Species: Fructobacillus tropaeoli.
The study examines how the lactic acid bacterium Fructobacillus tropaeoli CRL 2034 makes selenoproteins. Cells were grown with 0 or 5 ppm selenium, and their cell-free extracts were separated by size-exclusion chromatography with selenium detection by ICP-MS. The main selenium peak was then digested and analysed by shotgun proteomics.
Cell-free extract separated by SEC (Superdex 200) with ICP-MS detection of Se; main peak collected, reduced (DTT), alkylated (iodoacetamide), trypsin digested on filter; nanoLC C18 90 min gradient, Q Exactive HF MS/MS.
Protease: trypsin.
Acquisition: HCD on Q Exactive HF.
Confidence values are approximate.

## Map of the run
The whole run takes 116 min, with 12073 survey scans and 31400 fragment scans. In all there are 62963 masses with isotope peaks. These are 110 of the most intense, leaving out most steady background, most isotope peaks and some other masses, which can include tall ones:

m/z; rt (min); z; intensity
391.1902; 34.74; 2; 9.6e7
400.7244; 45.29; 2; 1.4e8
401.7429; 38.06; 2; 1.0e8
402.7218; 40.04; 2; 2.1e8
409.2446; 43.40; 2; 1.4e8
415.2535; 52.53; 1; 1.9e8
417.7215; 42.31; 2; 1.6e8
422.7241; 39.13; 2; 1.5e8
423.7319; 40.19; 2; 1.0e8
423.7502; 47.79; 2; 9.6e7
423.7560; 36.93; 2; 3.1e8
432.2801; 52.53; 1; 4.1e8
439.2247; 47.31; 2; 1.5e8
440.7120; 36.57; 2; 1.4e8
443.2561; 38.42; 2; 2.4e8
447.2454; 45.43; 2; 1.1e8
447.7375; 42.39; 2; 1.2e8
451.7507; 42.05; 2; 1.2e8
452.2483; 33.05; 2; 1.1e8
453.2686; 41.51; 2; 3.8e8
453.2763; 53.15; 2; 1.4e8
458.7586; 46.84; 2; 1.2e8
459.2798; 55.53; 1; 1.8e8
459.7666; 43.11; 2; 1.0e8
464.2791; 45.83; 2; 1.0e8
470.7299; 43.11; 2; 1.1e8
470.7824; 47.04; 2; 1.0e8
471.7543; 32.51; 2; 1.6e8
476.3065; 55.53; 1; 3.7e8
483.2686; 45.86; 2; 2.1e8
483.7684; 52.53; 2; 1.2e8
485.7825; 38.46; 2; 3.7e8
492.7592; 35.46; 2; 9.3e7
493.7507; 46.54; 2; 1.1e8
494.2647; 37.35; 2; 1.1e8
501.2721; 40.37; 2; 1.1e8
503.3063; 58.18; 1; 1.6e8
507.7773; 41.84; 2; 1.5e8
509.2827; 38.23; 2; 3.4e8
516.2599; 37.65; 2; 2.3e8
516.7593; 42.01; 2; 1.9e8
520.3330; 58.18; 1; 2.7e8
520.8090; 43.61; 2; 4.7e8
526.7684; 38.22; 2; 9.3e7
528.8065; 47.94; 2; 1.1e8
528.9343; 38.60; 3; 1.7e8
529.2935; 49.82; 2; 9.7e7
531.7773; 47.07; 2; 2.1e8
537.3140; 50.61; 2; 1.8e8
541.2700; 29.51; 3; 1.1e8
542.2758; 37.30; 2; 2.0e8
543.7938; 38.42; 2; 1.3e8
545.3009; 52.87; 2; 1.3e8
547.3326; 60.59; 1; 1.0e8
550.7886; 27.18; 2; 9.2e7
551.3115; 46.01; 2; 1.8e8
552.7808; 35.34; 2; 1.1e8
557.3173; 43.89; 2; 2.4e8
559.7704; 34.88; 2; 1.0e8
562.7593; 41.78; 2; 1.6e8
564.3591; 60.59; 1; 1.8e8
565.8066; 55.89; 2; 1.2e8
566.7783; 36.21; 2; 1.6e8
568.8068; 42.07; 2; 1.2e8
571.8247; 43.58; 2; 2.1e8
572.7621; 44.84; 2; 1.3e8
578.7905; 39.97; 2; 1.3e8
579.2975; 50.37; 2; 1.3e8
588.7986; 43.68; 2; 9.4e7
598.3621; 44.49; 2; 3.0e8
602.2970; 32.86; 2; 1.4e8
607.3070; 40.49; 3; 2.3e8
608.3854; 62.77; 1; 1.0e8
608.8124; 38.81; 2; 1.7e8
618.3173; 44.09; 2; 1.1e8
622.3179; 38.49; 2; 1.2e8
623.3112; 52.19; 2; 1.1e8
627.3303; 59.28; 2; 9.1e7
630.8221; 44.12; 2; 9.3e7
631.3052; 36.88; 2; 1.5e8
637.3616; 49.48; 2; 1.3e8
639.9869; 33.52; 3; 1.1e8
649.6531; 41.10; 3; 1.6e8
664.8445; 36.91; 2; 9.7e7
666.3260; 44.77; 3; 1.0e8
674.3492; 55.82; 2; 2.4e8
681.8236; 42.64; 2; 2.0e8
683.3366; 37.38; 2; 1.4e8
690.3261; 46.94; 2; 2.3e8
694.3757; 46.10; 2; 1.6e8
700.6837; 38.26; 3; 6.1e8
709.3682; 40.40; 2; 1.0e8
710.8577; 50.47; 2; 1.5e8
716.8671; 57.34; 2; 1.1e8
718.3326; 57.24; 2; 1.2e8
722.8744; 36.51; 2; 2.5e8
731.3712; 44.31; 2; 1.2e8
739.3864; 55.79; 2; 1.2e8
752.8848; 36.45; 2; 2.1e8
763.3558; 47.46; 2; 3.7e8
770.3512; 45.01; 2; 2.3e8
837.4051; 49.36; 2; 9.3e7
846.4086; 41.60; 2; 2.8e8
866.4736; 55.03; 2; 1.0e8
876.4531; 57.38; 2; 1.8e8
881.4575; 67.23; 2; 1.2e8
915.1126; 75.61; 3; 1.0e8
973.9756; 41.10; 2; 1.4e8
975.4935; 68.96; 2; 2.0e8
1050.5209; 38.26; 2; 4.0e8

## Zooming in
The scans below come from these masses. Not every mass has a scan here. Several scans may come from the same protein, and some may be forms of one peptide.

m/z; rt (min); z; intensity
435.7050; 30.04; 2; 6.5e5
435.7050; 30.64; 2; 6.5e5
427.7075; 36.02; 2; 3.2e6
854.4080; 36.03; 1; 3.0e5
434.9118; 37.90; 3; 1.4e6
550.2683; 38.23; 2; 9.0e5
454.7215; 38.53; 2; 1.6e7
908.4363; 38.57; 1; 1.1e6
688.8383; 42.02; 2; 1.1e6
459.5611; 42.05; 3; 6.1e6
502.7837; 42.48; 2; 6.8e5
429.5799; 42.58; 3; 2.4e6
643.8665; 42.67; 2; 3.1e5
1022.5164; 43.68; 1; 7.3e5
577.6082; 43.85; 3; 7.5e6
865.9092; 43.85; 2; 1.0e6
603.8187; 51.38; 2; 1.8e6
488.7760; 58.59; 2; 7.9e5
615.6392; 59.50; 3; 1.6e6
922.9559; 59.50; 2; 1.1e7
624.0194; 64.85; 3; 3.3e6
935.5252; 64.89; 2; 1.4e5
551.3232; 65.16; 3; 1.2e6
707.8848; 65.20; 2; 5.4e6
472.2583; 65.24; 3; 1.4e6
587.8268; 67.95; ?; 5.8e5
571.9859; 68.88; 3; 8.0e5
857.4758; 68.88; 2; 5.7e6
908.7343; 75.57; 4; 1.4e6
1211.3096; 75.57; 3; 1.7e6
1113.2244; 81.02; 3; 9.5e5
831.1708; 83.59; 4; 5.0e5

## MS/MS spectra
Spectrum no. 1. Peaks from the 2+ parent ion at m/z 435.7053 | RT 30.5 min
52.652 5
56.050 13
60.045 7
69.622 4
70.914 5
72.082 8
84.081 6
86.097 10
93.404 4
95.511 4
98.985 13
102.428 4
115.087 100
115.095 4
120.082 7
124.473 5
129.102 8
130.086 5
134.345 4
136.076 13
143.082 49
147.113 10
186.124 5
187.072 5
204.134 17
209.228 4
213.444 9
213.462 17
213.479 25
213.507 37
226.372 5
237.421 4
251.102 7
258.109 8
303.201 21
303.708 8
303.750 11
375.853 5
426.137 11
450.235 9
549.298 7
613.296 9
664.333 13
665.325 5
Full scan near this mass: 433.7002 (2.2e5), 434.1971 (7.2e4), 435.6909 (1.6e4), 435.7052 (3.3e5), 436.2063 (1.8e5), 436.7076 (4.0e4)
Match: AADYM[Oxidation]VGK
Estimated confidence: confident
Fragment assignments:
ion	m/z
immonium V	72.082
immonium K-NH3	84.081
a2	115.087
y1-H2O	129.102
y1-NH3	130.086
immonium Y	136.076
b2	143.082
y1	147.113
y2-H2O	186.124
internal AD	187.072
y2	204.134
b3	258.109
y3	303.201
y4	450.235
y5-CH4SO	549.298
y5	613.296
y6-CH4SO	664.333

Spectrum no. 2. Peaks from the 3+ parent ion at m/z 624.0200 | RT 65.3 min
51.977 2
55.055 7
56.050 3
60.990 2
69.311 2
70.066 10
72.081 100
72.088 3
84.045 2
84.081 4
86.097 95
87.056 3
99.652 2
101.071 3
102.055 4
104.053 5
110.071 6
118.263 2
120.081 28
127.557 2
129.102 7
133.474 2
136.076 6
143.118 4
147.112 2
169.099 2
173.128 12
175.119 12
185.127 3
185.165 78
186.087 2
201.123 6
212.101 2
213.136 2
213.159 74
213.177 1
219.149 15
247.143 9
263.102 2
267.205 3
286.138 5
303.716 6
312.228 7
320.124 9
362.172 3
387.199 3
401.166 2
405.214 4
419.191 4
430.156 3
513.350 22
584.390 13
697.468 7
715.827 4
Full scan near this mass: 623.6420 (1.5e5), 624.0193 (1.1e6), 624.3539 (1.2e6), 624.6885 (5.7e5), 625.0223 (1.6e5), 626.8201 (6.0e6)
Match: VLVFDGIDENALAPLKR
Estimated confidence: fairly confident
Fragment assignments:
ion	m/z
immonium P	70.066
immonium V	72.081
immonium E-H2O	84.045
immonium K-NH3	84.081
immonium L/I	86.097
immonium N	87.056
immonium E	102.055
immonium F	120.081
internal AP	169.099
y1	175.119
internal AL	185.127
a2	185.165
internal NA	186.087
b2	213.159
internal VF-CO	219.149
internal VF	247.143
internal FD	263.102
internal DGI	286.138
b3	312.228
internal FDG	320.124
internal VFD	362.172
internal DGID	401.166
internal VFDG	419.191
internal DENA	430.156
y4	513.350
y5	584.390
y6	697.468

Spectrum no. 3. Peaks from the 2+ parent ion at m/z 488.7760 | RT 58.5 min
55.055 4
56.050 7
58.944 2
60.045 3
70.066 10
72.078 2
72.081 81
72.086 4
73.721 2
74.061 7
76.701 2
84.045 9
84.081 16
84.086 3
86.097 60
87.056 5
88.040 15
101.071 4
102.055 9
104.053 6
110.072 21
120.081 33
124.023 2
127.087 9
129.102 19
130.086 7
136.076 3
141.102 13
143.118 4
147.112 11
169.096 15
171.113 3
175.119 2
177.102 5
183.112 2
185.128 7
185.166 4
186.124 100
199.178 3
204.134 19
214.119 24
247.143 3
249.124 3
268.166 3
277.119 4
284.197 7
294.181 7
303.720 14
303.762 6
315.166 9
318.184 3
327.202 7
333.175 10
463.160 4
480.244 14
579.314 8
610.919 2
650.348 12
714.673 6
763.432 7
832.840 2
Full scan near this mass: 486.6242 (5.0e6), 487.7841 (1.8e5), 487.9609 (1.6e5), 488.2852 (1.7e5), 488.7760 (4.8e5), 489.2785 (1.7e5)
Match: NVLAVFEGK
Estimated confidence: confident
Fragment assignments:
ion	m/z
immonium V	72.081
immonium E-H2O	84.045
immonium K-NH3	84.081
immonium L/I	86.097
a1	87.056
immonium E	102.055
immonium F	120.081
y1-H2O	129.102
y1-NH3	130.086
internal AV-CO	143.118
y1	147.112
internal AV	171.113
internal LA	185.128
a2	186.124
y2	204.134
b2	214.119
internal VF	247.143
internal FE-CO	249.124
internal FE	277.119
internal VLA	284.197
y3-H2O	315.166
b3	327.202
y3	333.175
y4	480.244
y5	579.314
y6	650.348
y7	763.432

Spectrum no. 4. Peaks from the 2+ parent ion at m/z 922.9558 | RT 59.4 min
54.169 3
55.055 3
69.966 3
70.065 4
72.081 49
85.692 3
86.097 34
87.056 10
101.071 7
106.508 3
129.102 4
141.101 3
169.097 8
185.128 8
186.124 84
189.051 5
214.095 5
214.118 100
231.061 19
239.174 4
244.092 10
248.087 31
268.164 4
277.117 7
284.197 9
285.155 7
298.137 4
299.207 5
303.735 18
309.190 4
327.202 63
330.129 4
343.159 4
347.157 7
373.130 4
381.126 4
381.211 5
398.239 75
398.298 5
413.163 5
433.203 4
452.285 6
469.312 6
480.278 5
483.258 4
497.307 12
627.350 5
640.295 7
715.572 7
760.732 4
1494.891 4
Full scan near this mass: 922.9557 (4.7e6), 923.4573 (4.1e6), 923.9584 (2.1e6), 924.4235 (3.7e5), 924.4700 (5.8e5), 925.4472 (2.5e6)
Match: NVLAVFEGKPAEDQVND
Estimated confidence: fairly confident
Fragment assignments:
ion	m/z
immonium P	70.065
immonium V	72.081
immonium L/I	86.097
a1	87.056
immonium Q	101.071
internal PA-CO	141.101
internal PA	169.097
internal LA	185.128
a2	186.124
b2	214.118
y2-NH3	231.061
internal DQ	244.092
y2	248.087
internal FE	277.117
internal VLA	284.197
internal PAE	298.137
a3	299.207
b3-H2O	309.190
b3	327.202
y3-NH3	330.129
internal DQV	343.159
y3	347.157
b4-NH3	381.211
b4	398.239
internal PAED	413.163
a5	469.312
b5-NH3	480.278
b5	497.307
b6-NH3	627.350
internal PAEDQV	640.295

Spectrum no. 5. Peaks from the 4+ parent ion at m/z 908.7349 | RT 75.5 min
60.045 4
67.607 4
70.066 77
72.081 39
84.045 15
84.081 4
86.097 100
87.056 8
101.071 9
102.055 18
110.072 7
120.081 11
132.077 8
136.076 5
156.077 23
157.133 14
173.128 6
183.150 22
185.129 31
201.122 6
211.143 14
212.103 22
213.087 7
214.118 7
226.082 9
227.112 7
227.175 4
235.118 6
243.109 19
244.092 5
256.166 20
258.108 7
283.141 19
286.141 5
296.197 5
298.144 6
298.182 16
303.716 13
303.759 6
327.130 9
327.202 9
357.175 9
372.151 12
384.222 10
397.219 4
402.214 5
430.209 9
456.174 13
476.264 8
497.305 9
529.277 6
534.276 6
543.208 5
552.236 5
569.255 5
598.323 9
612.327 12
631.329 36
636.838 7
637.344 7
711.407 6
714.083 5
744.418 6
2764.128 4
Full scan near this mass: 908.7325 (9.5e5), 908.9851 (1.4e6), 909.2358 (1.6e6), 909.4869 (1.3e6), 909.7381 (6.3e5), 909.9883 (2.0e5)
Match: IAAAGLDVVNQEPISPDNELLSLPNAFVLPHVAAH
Estimated confidence: fairly confident
Fragment assignments:
ion	m/z
immonium S	60.045
immonium P	70.066
immonium V	72.081
immonium E-H2O	84.045
immonium L/I	86.097
immonium N	87.056
immonium Q	101.071
immonium E	102.055
immonium H	110.072
immonium F	120.081
y1	156.077
a2	157.133
internal IS-CO	173.128
internal PI-CO	183.150
b2	185.129
internal IS	201.122
internal PI	211.143
internal PN	212.103
internal PD	213.087
internal VN	214.118
internal NE-H2O	226.082
y2	227.112
internal LL	227.175
internal PH	235.118
internal NQ	243.109
internal NE	244.092
b3	256.166
internal QE	258.108
internal PNA	283.141
internal GLD	286.141
internal PDN	327.130
b4	327.202
internal NEL	357.175
internal NQE	372.151
b5	384.222
y4	397.219
internal PNAF	430.209
internal PDNE	456.174
internal PHVAA	476.264
b6	497.305
internal PNAFV	529.277
y5	534.276
internal PDNEL	569.255
b7	612.327
y6	631.329
y12++	636.838
y12++ M+1	637.344
b8	711.407
y7	744.418

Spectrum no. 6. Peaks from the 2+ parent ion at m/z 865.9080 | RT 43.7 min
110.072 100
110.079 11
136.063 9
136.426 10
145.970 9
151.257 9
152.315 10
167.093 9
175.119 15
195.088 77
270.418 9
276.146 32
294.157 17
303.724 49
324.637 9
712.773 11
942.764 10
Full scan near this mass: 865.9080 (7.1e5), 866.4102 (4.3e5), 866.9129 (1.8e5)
Match: HGVGYDNVDLQAASER
Estimated confidence: tentative
Fragment assignments:
ion	m/z
immonium H	110.072
a2	167.093
y1	175.119
b2	195.088
b3-H2O	276.146
b3	294.157

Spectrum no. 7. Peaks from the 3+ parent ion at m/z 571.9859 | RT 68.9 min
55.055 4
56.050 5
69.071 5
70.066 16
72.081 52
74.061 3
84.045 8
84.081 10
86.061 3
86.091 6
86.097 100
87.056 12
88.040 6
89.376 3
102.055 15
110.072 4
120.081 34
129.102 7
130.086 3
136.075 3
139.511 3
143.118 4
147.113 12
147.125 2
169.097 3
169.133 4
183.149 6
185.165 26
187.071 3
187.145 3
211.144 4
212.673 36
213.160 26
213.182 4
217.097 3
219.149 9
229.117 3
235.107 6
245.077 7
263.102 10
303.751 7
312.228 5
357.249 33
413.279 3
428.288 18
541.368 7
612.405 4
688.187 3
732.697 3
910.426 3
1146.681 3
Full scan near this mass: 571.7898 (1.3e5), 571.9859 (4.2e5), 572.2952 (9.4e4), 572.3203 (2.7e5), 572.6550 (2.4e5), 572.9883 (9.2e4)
Compared with scan 2, the neutral mass is about 156.10 Da lighter. Recurring here: that scan's b2 and b3. Shifted by that mass: scan 2's y4 to 357.249 (y3 here), y5 to 428.288 (y4 here), y6 to 541.368 (y5 here).
Match: VLVFDGIDENALAPLK
Estimated confidence: fairly confident
Fragment assignments:
ion	m/z
immonium P	70.066
immonium V	72.081
y1++	74.061
immonium E-H2O	84.045
immonium K-NH3	84.081
immonium L/I	86.097
immonium N	87.056
immonium D	88.040
immonium E	102.055
immonium F	120.081
y1-H2O	129.102
y1-NH3	130.086
y1	147.113
internal AP	169.097
internal PL-CO	183.149
a2	185.165
internal PL	211.144
b2	213.160
internal ID	229.117
internal FD-CO	235.107
internal DE	245.077
internal FD	263.102
b3	312.228
y3	357.249
y4	428.288
y5	541.368
y6	612.405

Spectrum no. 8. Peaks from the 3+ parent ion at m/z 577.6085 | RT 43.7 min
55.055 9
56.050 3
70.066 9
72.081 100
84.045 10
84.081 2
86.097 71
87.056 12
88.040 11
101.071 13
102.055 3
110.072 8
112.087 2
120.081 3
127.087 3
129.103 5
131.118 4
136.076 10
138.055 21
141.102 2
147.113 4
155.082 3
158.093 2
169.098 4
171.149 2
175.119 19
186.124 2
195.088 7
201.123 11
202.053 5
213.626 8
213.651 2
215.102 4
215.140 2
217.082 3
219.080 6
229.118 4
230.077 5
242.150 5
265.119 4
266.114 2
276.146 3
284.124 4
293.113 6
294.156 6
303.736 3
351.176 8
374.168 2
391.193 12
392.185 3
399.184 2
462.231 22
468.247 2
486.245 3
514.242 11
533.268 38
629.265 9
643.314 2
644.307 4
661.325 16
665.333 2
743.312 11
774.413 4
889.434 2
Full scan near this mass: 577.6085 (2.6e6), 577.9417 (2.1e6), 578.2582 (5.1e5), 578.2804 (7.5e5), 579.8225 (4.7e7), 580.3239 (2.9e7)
Match: HGVGYDNVDLQAASER
Estimated confidence: confident
Fragment assignments:
ion	m/z
immonium V	72.081
immonium E-H2O	84.045
immonium L/I	86.097
immonium N	87.056
immonium D	88.040
immonium Q	101.071
immonium E	102.055
immonium H	110.072
immonium R-NH3	112.087
immonium Y	136.076
y1-NH3	158.093
y1	175.119
b2	195.088
internal DL-CO	201.123
internal VD	215.102
internal SE	217.082
internal DL	229.118
internal DN	230.077
internal LQ	242.150
b3-H2O	276.146
b3	294.156
b4	351.176
y3-NH3	374.168
y3	391.193
y4	462.231
y9-NH3++	486.245
b5	514.242
y5	533.268
b6	629.265
y6-H2O	643.314
y6	661.325
b7	743.312
y7	774.413
y8	889.434

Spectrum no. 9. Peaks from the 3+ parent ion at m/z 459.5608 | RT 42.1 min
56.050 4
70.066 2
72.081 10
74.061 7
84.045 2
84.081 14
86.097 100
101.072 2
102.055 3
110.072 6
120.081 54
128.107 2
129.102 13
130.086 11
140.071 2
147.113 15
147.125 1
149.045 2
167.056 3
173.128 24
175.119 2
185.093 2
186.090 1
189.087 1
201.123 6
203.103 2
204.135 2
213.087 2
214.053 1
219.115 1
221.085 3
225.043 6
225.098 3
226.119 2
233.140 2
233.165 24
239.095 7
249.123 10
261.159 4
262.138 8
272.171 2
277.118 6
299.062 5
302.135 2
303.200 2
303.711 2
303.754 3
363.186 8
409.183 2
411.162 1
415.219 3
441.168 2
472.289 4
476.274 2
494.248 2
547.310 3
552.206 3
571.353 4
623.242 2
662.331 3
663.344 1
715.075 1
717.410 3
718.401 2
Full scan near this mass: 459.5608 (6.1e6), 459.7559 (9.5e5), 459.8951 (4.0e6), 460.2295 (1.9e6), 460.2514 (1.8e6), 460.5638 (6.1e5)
Match: LFETSHDAITDK
Estimated confidence: confident
Fragment assignments:
ion	m/z
y1++	74.061
immonium E-H2O	84.045
immonium K-NH3	84.081
immonium L/I	86.097
immonium E	102.055
immonium H	110.072
immonium F	120.081
y1-H2O	129.102
y1-NH3	130.086
y1	147.113
internal TS	189.087
internal SH	225.098
a2	233.165
internal FE-CO	249.123
b2	261.159
y2	262.138
internal FE	277.118
y3	363.186
internal SHDA	411.162
y4	476.274
y9++	494.248
y5	547.310
y6	662.331

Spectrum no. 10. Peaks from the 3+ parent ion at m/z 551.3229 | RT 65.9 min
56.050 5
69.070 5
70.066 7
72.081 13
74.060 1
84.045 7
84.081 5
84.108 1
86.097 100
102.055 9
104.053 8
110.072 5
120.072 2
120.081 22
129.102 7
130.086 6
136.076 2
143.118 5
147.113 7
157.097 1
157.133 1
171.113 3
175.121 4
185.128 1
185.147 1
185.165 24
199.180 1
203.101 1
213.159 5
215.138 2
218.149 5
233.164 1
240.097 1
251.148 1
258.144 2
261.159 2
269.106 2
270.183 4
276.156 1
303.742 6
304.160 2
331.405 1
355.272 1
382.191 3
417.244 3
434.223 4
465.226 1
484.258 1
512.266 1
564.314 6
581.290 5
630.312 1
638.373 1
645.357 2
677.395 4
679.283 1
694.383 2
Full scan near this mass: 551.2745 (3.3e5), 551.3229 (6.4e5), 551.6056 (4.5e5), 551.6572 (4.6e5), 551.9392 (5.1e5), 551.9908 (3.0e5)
Match: IVGIIGFGHIGQEIAK
Estimated confidence: fairly confident
Fragment assignments:
ion	m/z
immonium V	72.081
y1++	74.060
immonium E-H2O	84.045
immonium K-NH3	84.081
immonium L/I	86.097
immonium E	102.055
immonium H	110.072
immonium F	120.081
y1-H2O	129.102
y1-NH3	130.086
internal GI-CO	143.118
y1	147.113
internal VG	157.097
internal IA-CO	157.133
internal GI	171.113
internal IA	185.128
a2	185.165
b2	213.159
y2	218.149
internal HI	251.148
b3	270.183
y6	645.357

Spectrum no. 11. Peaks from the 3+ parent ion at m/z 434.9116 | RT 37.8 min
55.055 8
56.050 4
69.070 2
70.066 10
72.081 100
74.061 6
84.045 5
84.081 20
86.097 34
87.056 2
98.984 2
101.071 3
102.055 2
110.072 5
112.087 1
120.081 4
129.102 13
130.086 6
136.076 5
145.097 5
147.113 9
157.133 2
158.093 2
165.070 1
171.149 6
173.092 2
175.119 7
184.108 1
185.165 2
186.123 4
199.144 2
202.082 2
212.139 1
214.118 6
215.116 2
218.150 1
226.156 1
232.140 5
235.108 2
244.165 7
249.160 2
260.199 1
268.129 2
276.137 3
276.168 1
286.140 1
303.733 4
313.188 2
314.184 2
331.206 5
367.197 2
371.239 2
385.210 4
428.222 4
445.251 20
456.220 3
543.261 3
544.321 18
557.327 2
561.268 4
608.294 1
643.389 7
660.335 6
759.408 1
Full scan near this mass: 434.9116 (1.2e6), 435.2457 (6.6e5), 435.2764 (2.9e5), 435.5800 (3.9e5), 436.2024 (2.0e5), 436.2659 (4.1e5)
Match: M[Oxidation]KPSTVVVNVGR
Estimated confidence: confident
Fragment assignments:
ion	m/z
immonium P	70.066
immonium V	72.081
immonium T	74.061
immonium K-NH3	84.081
immonium N	87.056
immonium R-NH3	112.087
y1-NH3	158.093
internal VV-CO	171.149
y1	175.119
internal VN-CO	186.123
internal VV	199.144
b2-CH4SO	212.139
internal VN	214.118
y2-NH3	215.116
internal KP	226.156
y2	232.140
internal PST-H2O	268.129
b2	276.137
internal PST	286.140
internal KPS	313.188
y3-NH3	314.184
y3	331.206
internal PSTV	385.210
y4-NH3	428.222
y4	445.251
b5-H2O	543.261
y5	544.321
b5	561.268
y6	643.389
b6	660.335
b7	759.408

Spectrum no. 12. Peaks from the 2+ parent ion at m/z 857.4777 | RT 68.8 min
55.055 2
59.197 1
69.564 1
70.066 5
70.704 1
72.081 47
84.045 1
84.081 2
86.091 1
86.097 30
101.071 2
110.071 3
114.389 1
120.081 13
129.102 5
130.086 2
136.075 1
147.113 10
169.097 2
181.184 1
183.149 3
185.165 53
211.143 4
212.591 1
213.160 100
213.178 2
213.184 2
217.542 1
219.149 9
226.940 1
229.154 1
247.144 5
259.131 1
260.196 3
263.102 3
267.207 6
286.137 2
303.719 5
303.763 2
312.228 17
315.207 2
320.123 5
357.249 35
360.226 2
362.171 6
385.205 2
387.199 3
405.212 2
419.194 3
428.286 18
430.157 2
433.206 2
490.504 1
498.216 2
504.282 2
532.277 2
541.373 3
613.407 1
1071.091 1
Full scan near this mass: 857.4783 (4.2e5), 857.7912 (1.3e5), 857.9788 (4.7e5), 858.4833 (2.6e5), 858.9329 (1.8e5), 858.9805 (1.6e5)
The same neutral mass as scan 7, in a different charge state and at about the same time. The peaks in common include scan 7's b2, b3, y1, y3, y4 and y5.
Match: VLVFDGIDENALAPLK
Estimated confidence: fairly confident
Fragment assignments:
ion	m/z
immonium P	70.066
immonium V	72.081
immonium E-H2O	84.045
immonium K-NH3	84.081
immonium L/I	86.097
immonium F	120.081
y1-H2O	129.102
y1-NH3	130.086
y1	147.113
internal AP	169.097
internal PL-CO	183.149
a2	185.165
internal PL	211.143
b2	213.160
internal VF-CO	219.149
internal VF	247.144
y2	260.196
internal FD	263.102
b3	312.228
internal FDG	320.123
y3	357.249
internal LVF	360.226
internal VFD	362.171
internal VFDG	419.194
y4	428.286
internal DENA	430.157
internal FDGI	433.206
y5	541.373

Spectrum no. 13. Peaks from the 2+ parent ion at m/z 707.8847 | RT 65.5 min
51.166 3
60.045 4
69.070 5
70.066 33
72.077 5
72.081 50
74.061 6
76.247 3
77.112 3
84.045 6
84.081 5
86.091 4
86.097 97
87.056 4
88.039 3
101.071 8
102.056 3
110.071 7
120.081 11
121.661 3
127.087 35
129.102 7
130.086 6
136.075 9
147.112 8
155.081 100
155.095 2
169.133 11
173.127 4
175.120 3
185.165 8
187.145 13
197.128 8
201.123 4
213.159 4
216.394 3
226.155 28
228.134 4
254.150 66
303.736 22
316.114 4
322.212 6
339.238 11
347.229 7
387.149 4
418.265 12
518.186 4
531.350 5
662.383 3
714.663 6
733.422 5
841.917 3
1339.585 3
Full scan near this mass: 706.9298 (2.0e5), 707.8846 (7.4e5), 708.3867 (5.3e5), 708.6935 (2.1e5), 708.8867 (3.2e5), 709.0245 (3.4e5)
Match: GPVIDEAAMIASLK
Estimated confidence: confident
Fragment assignments:
ion	m/z
immonium S	60.045
immonium P	70.066
immonium V	72.081
immonium E-H2O	84.045
immonium K-NH3	84.081
immonium L/I	86.097
immonium D	88.039
immonium E	102.056
a2	127.087
y1-H2O	129.102
y1-NH3	130.086
y1	147.112
b2	155.081
internal PV-CO	169.133
internal SL-CO	173.127
internal VI-CO	185.165
internal PV	197.128
internal SL	201.123
internal VI	213.159
a3	226.155
b3	254.150
internal DEA	316.114
y3	347.229
internal DEAA	387.149
y4	418.265
y5	531.350
y6	662.383
y7	733.422

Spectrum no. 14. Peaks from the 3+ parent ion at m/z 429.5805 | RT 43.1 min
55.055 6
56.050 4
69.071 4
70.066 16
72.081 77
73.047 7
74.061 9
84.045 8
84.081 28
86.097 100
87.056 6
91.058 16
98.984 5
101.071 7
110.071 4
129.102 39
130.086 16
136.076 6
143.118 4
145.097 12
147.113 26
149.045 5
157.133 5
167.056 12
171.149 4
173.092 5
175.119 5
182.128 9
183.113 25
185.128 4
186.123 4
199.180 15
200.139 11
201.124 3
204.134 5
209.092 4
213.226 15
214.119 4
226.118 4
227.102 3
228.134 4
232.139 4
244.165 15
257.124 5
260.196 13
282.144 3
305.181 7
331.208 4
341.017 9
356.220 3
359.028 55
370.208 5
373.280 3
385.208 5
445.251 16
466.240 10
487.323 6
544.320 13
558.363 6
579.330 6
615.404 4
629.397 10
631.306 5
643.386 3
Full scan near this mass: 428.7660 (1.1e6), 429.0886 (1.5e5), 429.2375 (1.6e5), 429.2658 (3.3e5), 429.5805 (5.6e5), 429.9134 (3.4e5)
Relative to scan 11, the neutral mass is about 15.99 Da lighter. Shared peaks include that scan's y1, y2, y3, y4, y5 and y6.
Match: MKPSTVVVNVGR
Estimated confidence: confident
Fragment assignments:
ion	m/z
immonium P	70.066
immonium V	72.081
immonium T	74.061
immonium K-NH3	84.081
immonium N	87.056
y1	175.119
y2	232.139
y3	331.208
y4	445.251
y5	544.320
y6	643.386
Likely interfering peptide: QVAANILK, charge 2, m/z 428.77; its peaks: y1 147.113, b2 228.134, y2 260.196, b4 370.208, y3 373.280, y4 487.323, y5 558.363, y6 629.397

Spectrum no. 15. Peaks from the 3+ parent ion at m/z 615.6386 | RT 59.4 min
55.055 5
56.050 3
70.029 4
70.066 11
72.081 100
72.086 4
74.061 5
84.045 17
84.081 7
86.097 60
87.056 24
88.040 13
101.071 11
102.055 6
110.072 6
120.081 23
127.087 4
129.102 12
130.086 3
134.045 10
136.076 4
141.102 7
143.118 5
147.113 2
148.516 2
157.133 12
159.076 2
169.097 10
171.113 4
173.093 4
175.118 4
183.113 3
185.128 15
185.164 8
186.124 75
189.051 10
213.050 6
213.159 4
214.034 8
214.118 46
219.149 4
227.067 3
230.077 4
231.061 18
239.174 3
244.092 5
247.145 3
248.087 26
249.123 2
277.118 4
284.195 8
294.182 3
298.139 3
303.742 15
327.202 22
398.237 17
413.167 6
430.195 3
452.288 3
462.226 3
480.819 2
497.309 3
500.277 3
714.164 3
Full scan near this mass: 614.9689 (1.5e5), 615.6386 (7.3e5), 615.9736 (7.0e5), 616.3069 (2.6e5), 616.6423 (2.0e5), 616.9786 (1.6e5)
The same neutral mass as scan 4, at another charge and at about the same time. Recurring here: that scan's b2, b3, b4, b5 and y2.
Match: NVLAVFEGKPAEDQVND
Estimated confidence: fairly confident
Fragment assignments:
ion	m/z
immonium P	70.066
immonium V	72.081
immonium E-H2O	84.045
immonium K-NH3	84.081
immonium L/I	86.097
a1	87.056
immonium D	88.040
immonium Q	101.071
immonium E	102.055
immonium F	120.081
y1	134.045
internal PA-CO	141.102
internal AV-CO	143.118
internal LA-CO	157.133
internal PA	169.097
internal AV	171.113
internal LA	185.128
internal VL-CO	185.164
a2	186.124
internal VL	213.159
b2	214.118
internal VF-CO	219.149
y2-H2O	230.077
y2-NH3	231.061
internal DQ	244.092
internal VF	247.145
y2	248.087
internal FE-CO	249.123
internal FE	277.118
internal VLA	284.195
internal PAE	298.139
b3	327.202
b4	398.237
internal PAED	413.167
b5	497.309

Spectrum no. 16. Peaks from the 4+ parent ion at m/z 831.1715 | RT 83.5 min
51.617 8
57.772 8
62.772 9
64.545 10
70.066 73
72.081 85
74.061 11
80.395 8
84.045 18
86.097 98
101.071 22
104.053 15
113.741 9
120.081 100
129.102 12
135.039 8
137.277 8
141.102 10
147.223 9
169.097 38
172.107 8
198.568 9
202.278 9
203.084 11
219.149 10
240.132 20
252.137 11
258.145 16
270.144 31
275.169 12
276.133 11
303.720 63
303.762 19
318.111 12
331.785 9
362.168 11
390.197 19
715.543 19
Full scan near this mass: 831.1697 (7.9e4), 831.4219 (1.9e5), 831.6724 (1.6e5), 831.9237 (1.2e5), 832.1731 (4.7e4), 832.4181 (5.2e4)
Match: MADLDEIFQQADFVVSALPATPSTTGLIDQK
Estimated confidence: tentative
Fragment assignments:
ion	m/z
immonium P	70.066
immonium V	72.081
y1++	74.061
immonium E-H2O	84.045
immonium L/I	86.097
immonium Q	101.071
immonium M	104.053
immonium F	120.081
y1-H2O	129.102
internal PA-CO	141.102
internal PA	169.097
b2	203.084
y2-NH3	258.145
internal PAT	270.144
y2	275.169
internal FQ	276.133
b3	318.111
internal DFV	362.168
y3	390.197

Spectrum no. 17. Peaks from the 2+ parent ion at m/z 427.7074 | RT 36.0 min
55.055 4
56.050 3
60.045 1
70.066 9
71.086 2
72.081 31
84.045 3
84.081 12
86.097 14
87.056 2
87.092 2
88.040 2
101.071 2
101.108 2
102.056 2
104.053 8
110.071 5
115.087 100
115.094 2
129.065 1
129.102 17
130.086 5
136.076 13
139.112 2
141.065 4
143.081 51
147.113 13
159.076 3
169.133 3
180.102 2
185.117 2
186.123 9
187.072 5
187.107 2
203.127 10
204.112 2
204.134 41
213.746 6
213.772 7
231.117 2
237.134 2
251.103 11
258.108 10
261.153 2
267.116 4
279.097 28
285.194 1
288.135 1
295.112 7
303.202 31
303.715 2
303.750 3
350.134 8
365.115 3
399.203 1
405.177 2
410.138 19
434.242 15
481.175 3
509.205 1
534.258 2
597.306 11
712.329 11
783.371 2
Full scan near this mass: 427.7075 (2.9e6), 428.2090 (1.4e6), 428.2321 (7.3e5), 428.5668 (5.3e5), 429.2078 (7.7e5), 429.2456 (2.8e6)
Against scan 1, the neutral mass is about 16.00 Da lighter. Shared peaks include that scan's b2, b3, y1, y2 and y3. Moved by the same mass: scan 1's y4 to 434.242, y5 to 597.306.
Match: AADYMVGK
Estimated confidence: confident
Fragment assignments:
ion	m/z
immonium V	72.081
immonium K-NH3	84.081
immonium D	88.040
immonium K	101.108
immonium M	104.053
a2	115.087
y1-H2O	129.102
y1-NH3	130.086
immonium Y	136.076
b2	143.081
y1	147.113
internal AD-CO	159.076
y2-H2O	186.123
internal AD	187.072
y2-NH3	187.107
y2	204.134
internal MV	231.117
internal DY-CO	251.103
b3	258.108
internal YM-CO	267.116
internal DY	279.097
y3-H2O	285.194
internal MVG	288.135
internal YM	295.112
y3	303.202
internal ADY	350.134
internal DYM	410.138
y4	434.242
internal ADYM	481.175
internal DYMV	509.205
y5	597.306
y6	712.329
y7	783.371

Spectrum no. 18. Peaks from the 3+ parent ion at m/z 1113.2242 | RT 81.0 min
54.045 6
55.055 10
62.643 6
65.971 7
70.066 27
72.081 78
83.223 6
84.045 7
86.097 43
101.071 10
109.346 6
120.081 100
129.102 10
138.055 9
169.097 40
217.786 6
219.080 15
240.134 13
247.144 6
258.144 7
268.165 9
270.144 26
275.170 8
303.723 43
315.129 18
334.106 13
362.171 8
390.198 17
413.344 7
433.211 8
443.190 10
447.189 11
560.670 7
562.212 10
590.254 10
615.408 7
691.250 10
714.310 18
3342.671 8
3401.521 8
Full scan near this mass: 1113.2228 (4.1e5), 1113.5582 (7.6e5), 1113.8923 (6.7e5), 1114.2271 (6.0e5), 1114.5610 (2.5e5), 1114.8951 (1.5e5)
Match: M[Oxidation]ADLDEIFQQADFVVSALPATPSTTGLIDQK
Estimated confidence: tentative
Fragment assignments:
ion	m/z
immonium P	70.066
immonium V	72.081
immonium E-H2O	84.045
immonium L/I	86.097
immonium Q	101.071
immonium F	120.081
y1-H2O	129.102
internal PA	169.097
b2	219.080
internal FV	247.144
y2-NH3	258.144
internal PAT	270.144
y2	275.170
internal QAD	315.129
b3	334.106
internal DFV	362.171
y3	390.198
internal QQAD	443.190
b4	447.189
b5	562.212
b6	691.250

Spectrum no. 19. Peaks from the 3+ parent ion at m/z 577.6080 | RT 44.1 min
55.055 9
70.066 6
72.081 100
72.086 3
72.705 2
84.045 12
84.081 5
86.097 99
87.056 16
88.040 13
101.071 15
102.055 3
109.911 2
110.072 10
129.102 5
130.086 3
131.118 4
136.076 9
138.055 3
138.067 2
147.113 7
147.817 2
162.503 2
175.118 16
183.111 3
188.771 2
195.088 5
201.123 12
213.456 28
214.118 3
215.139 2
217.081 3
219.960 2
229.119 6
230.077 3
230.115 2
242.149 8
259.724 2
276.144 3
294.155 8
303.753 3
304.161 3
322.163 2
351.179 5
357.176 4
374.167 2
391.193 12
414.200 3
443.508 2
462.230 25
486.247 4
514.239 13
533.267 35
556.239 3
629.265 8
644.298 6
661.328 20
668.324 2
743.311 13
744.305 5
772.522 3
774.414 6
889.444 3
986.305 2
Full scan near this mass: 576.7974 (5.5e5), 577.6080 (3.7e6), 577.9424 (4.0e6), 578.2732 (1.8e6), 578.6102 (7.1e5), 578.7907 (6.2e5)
The same precursor as scan 8 and at about the same time. Shared peaks include that scan's b7, y1, y3, y4, y5, y6, y7 and y8.
Match: HGVGYDNVDLQAASER
Estimated confidence: confident
Fragment assignments:
ion	m/z
immonium V	72.081
immonium E-H2O	84.045
immonium L/I	86.097
immonium N	87.056
immonium D	88.040
immonium Q	101.071
immonium E	102.055
immonium H	110.072
immonium Y	136.076
y1	175.118
b2	195.088
internal DL-CO	201.123
internal NV	214.118
internal SE	217.081
internal DL	229.119
internal DN	230.077
internal AAS	230.115
internal LQ	242.149
b3-H2O	276.144
b3	294.155
y2	304.161
y6-H2O++	322.163
b4	351.179
internal DLQ	357.176
y3-NH3	374.167
y3	391.193
y4	462.230
y9-NH3++	486.247
b5	514.239
y5	533.267
b6	629.265
y6-NH3	644.298
y6	661.328
b7	743.311
y7	774.414
y8	889.444

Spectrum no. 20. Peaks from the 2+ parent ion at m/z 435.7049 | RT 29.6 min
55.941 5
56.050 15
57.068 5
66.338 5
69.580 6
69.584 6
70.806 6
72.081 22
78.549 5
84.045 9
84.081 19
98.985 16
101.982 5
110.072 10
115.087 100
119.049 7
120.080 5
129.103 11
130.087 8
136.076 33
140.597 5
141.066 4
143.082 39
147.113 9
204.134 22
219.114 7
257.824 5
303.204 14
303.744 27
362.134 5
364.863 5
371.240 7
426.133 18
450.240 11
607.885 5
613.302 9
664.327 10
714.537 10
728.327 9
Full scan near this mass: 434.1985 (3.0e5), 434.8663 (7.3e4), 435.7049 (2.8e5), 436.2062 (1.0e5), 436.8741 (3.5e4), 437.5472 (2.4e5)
Same precursor as scan 1. Shared peaks include that scan's b2, y1, y2, y3, y4 and y5.
Match: AADYM[Oxidation]VGK
Estimated confidence: confident
Fragment assignments:
ion	m/z
immonium V	72.081
immonium K-NH3	84.081
a2	115.087
y1-H2O	129.103
y1-NH3	130.087
immonium Y	136.076
b2	143.082
y1	147.113
y2	204.134
y3	303.204
internal DYM[Oxidation]	426.133
y4	450.240
y5	613.302
y6-CH4SO	664.327
y6	728.327

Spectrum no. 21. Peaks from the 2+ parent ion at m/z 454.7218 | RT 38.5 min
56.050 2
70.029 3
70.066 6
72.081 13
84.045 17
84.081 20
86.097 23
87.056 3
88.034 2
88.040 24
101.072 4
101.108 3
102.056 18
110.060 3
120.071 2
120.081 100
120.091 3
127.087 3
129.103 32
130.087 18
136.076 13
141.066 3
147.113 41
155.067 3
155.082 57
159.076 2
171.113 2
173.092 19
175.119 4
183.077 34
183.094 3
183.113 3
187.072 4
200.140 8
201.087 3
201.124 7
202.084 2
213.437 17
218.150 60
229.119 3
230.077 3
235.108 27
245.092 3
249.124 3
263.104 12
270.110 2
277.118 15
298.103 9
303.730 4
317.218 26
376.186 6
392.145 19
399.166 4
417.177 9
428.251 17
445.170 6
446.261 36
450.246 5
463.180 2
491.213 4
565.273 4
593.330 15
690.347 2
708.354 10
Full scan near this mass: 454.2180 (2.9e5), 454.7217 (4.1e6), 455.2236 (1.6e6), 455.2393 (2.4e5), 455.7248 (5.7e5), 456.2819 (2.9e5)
Match: EADFEVAK
Estimated confidence: confident
Fragment assignments:
ion	m/z
immonium V	72.081
immonium E-H2O	84.045
immonium K-NH3	84.081
immonium D	88.040
immonium K	101.108
a1	102.056
immonium F	120.081
y1-H2O	129.103
y1-NH3	130.087
y1	147.113
internal AD-CO	159.076
internal VA	171.113
a2	173.092
b2-H2O	183.077
internal AD	187.072
y2-H2O	200.140
b2	201.087
y2-NH3	201.124
y2	218.150
internal EV	229.119
internal DF-CO	235.108
internal FE-CO	249.124
internal DF	263.104
internal FE	277.118
b3-H2O	298.103
y3	317.218
internal FEV	376.186
internal DFE	392.145
y4-H2O	428.251
b4-H2O	445.170
y4	446.261
b4	463.180
internal DFEV	491.213
y5	593.330
y6-H2O	690.347
y6	708.354

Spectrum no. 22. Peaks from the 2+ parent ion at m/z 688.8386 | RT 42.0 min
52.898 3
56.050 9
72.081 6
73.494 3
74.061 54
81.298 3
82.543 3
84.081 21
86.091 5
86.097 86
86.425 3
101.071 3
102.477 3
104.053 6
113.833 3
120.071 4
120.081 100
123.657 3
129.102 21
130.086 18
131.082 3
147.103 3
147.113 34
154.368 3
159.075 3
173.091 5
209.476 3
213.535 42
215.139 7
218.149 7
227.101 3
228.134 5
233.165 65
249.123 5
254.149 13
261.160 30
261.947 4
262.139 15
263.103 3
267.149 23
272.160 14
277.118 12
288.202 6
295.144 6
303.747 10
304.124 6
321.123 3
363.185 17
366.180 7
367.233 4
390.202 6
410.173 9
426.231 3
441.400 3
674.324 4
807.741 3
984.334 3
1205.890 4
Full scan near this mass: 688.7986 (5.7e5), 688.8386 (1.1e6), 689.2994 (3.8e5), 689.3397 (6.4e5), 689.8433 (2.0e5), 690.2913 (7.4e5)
Same neutral mass as scan 9, in a different charge state and at about the same time. Shared peaks include that scan's b2, y1, y2 and y3.
Match: LFETSHDAITDK
Estimated confidence: fairly confident
Fragment assignments:
ion	m/z
immonium T	74.061
immonium K-NH3	84.081
immonium L/I	86.097
immonium F	120.081
y1-H2O	129.102
y1-NH3	130.086
y1	147.113
internal IT	215.139
a2	233.165
internal FE-CO	249.123
b2	261.160
y2	262.139
internal FE	277.118
y3	363.185
b3	390.202

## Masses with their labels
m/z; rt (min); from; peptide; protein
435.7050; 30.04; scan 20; AADYM[Oxidation]VGK; S-adenosyl-L-homocysteine hydrolase NAD binding domain-containing protein (A0A3F3H1Z2)
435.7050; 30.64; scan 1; AADYM[Oxidation]VGK; S-adenosyl-L-homocysteine hydrolase NAD binding domain-containing protein (A0A3F3H1Z2)
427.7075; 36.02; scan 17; AADYMVGK; S-adenosyl-L-homocysteine hydrolase NAD binding domain-containing protein (A0A3F3H1Z2)
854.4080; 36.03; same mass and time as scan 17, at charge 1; AADYMVGK; S-adenosyl-L-homocysteine hydrolase NAD binding domain-containing protein (A0A3F3H1Z2)
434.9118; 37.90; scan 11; M[Oxidation]KPSTVVVNVGR; S-adenosyl-L-homocysteine hydrolase NAD binding domain-containing protein (A0A3F3H1Z2)
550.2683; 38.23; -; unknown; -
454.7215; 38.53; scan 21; EADFEVAK; S-adenosyl-L-homocysteine hydrolase NAD binding domain-containing protein (A0A3F3H1Z2)
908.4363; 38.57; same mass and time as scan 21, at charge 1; EADFEVAK; S-adenosyl-L-homocysteine hydrolase NAD binding domain-containing protein (A0A3F3H1Z2)
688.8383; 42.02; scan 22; LFETSHDAITDK; S-adenosyl-L-homocysteine hydrolase NAD binding domain-containing protein (A0A3F3H1Z2)
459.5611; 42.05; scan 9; LFETSHDAITDK; S-adenosyl-L-homocysteine hydrolase NAD binding domain-containing protein (A0A3F3H1Z2)
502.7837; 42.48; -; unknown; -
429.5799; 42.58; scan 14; MKPSTVVVNVGR; S-adenosyl-L-homocysteine hydrolase NAD binding domain-containing protein (A0A3F3H1Z2)
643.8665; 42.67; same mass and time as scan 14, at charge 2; MKPSTVVVNVGR; S-adenosyl-L-homocysteine hydrolase NAD binding domain-containing protein (A0A3F3H1Z2)
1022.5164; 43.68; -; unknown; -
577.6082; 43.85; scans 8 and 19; HGVGYDNVDLQAASER; S-adenosyl-L-homocysteine hydrolase NAD binding domain-containing protein (A0A3F3H1Z2)
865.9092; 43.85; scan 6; HGVGYDNVDLQAASER (uncertain); S-adenosyl-L-homocysteine hydrolase NAD binding domain-containing protein (A0A3F3H1Z2), if the peptide is right
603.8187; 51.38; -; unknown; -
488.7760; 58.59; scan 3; NVLAVFEGK; S-adenosyl-L-homocysteine hydrolase NAD binding domain-containing protein (A0A3F3H1Z2)
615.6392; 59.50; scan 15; NVLAVFEGKPAEDQVND; S-adenosyl-L-homocysteine hydrolase NAD binding domain-containing protein (A0A3F3H1Z2)
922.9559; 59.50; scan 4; NVLAVFEGKPAEDQVND; S-adenosyl-L-homocysteine hydrolase NAD binding domain-containing protein (A0A3F3H1Z2)
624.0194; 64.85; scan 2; VLVFDGIDENALAPLKR; S-adenosyl-L-homocysteine hydrolase NAD binding domain-containing protein (A0A3F3H1Z2)
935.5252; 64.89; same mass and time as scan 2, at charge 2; VLVFDGIDENALAPLKR; S-adenosyl-L-homocysteine hydrolase NAD binding domain-containing protein (A0A3F3H1Z2)
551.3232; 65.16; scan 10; IVGIIGFGHIGQEIAK; S-adenosyl-L-homocysteine hydrolase NAD binding domain-containing protein (A0A3F3H1Z2)
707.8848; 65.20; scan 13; GPVIDEAAMIASLK; S-adenosyl-L-homocysteine hydrolase NAD binding domain-containing protein (A0A3F3H1Z2)
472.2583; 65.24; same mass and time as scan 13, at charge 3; GPVIDEAAMIASLK; S-adenosyl-L-homocysteine hydrolase NAD binding domain-containing protein (A0A3F3H1Z2)
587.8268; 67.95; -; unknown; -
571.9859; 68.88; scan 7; VLVFDGIDENALAPLK; S-adenosyl-L-homocysteine hydrolase NAD binding domain-containing protein (A0A3F3H1Z2)
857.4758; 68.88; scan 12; VLVFDGIDENALAPLK; S-adenosyl-L-homocysteine hydrolase NAD binding domain-containing protein (A0A3F3H1Z2)
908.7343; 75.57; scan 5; IAAAGLDVVNQEPISPDNELLSLPNAFVLPHVAAH; S-adenosyl-L-homocysteine hydrolase NAD binding domain-containing protein (A0A3F3H1Z2)
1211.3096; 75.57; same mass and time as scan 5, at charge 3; IAAAGLDVVNQEPISPDNELLSLPNAFVLPHVAAH; S-adenosyl-L-homocysteine hydrolase NAD binding domain-containing protein (A0A3F3H1Z2)
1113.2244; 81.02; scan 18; M[Oxidation]ADLDEIFQQADFVVSALPATPSTTGLIDQK (uncertain); S-adenosyl-L-homocysteine hydrolase NAD binding domain-containing protein (A0A3F3H1Z2), if the peptide is right
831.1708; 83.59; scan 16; MADLDEIFQQADFVVSALPATPSTTGLIDQK (uncertain); S-adenosyl-L-homocysteine hydrolase NAD binding domain-containing protein (A0A3F3H1Z2), if the peptide is right

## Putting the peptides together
- Scans 1, 2, 3, 4, 5, 7, 8, 9, 10, 11, 12, 13, 14, 15, 17, 19, 20, 21 and 22: 12 peptides of S-adenosyl-L-homocysteine hydrolase NAD binding domain-containing protein (FTRO_0060500, A0A3F3H1Z2). These scans cover residues 4-20, 69-84, 113-124, 126-133, 142-157, 216-241, 245-279, 282-289 and 294-310 of its 310 residues. Scans 6, 16 and 18 may belong here too.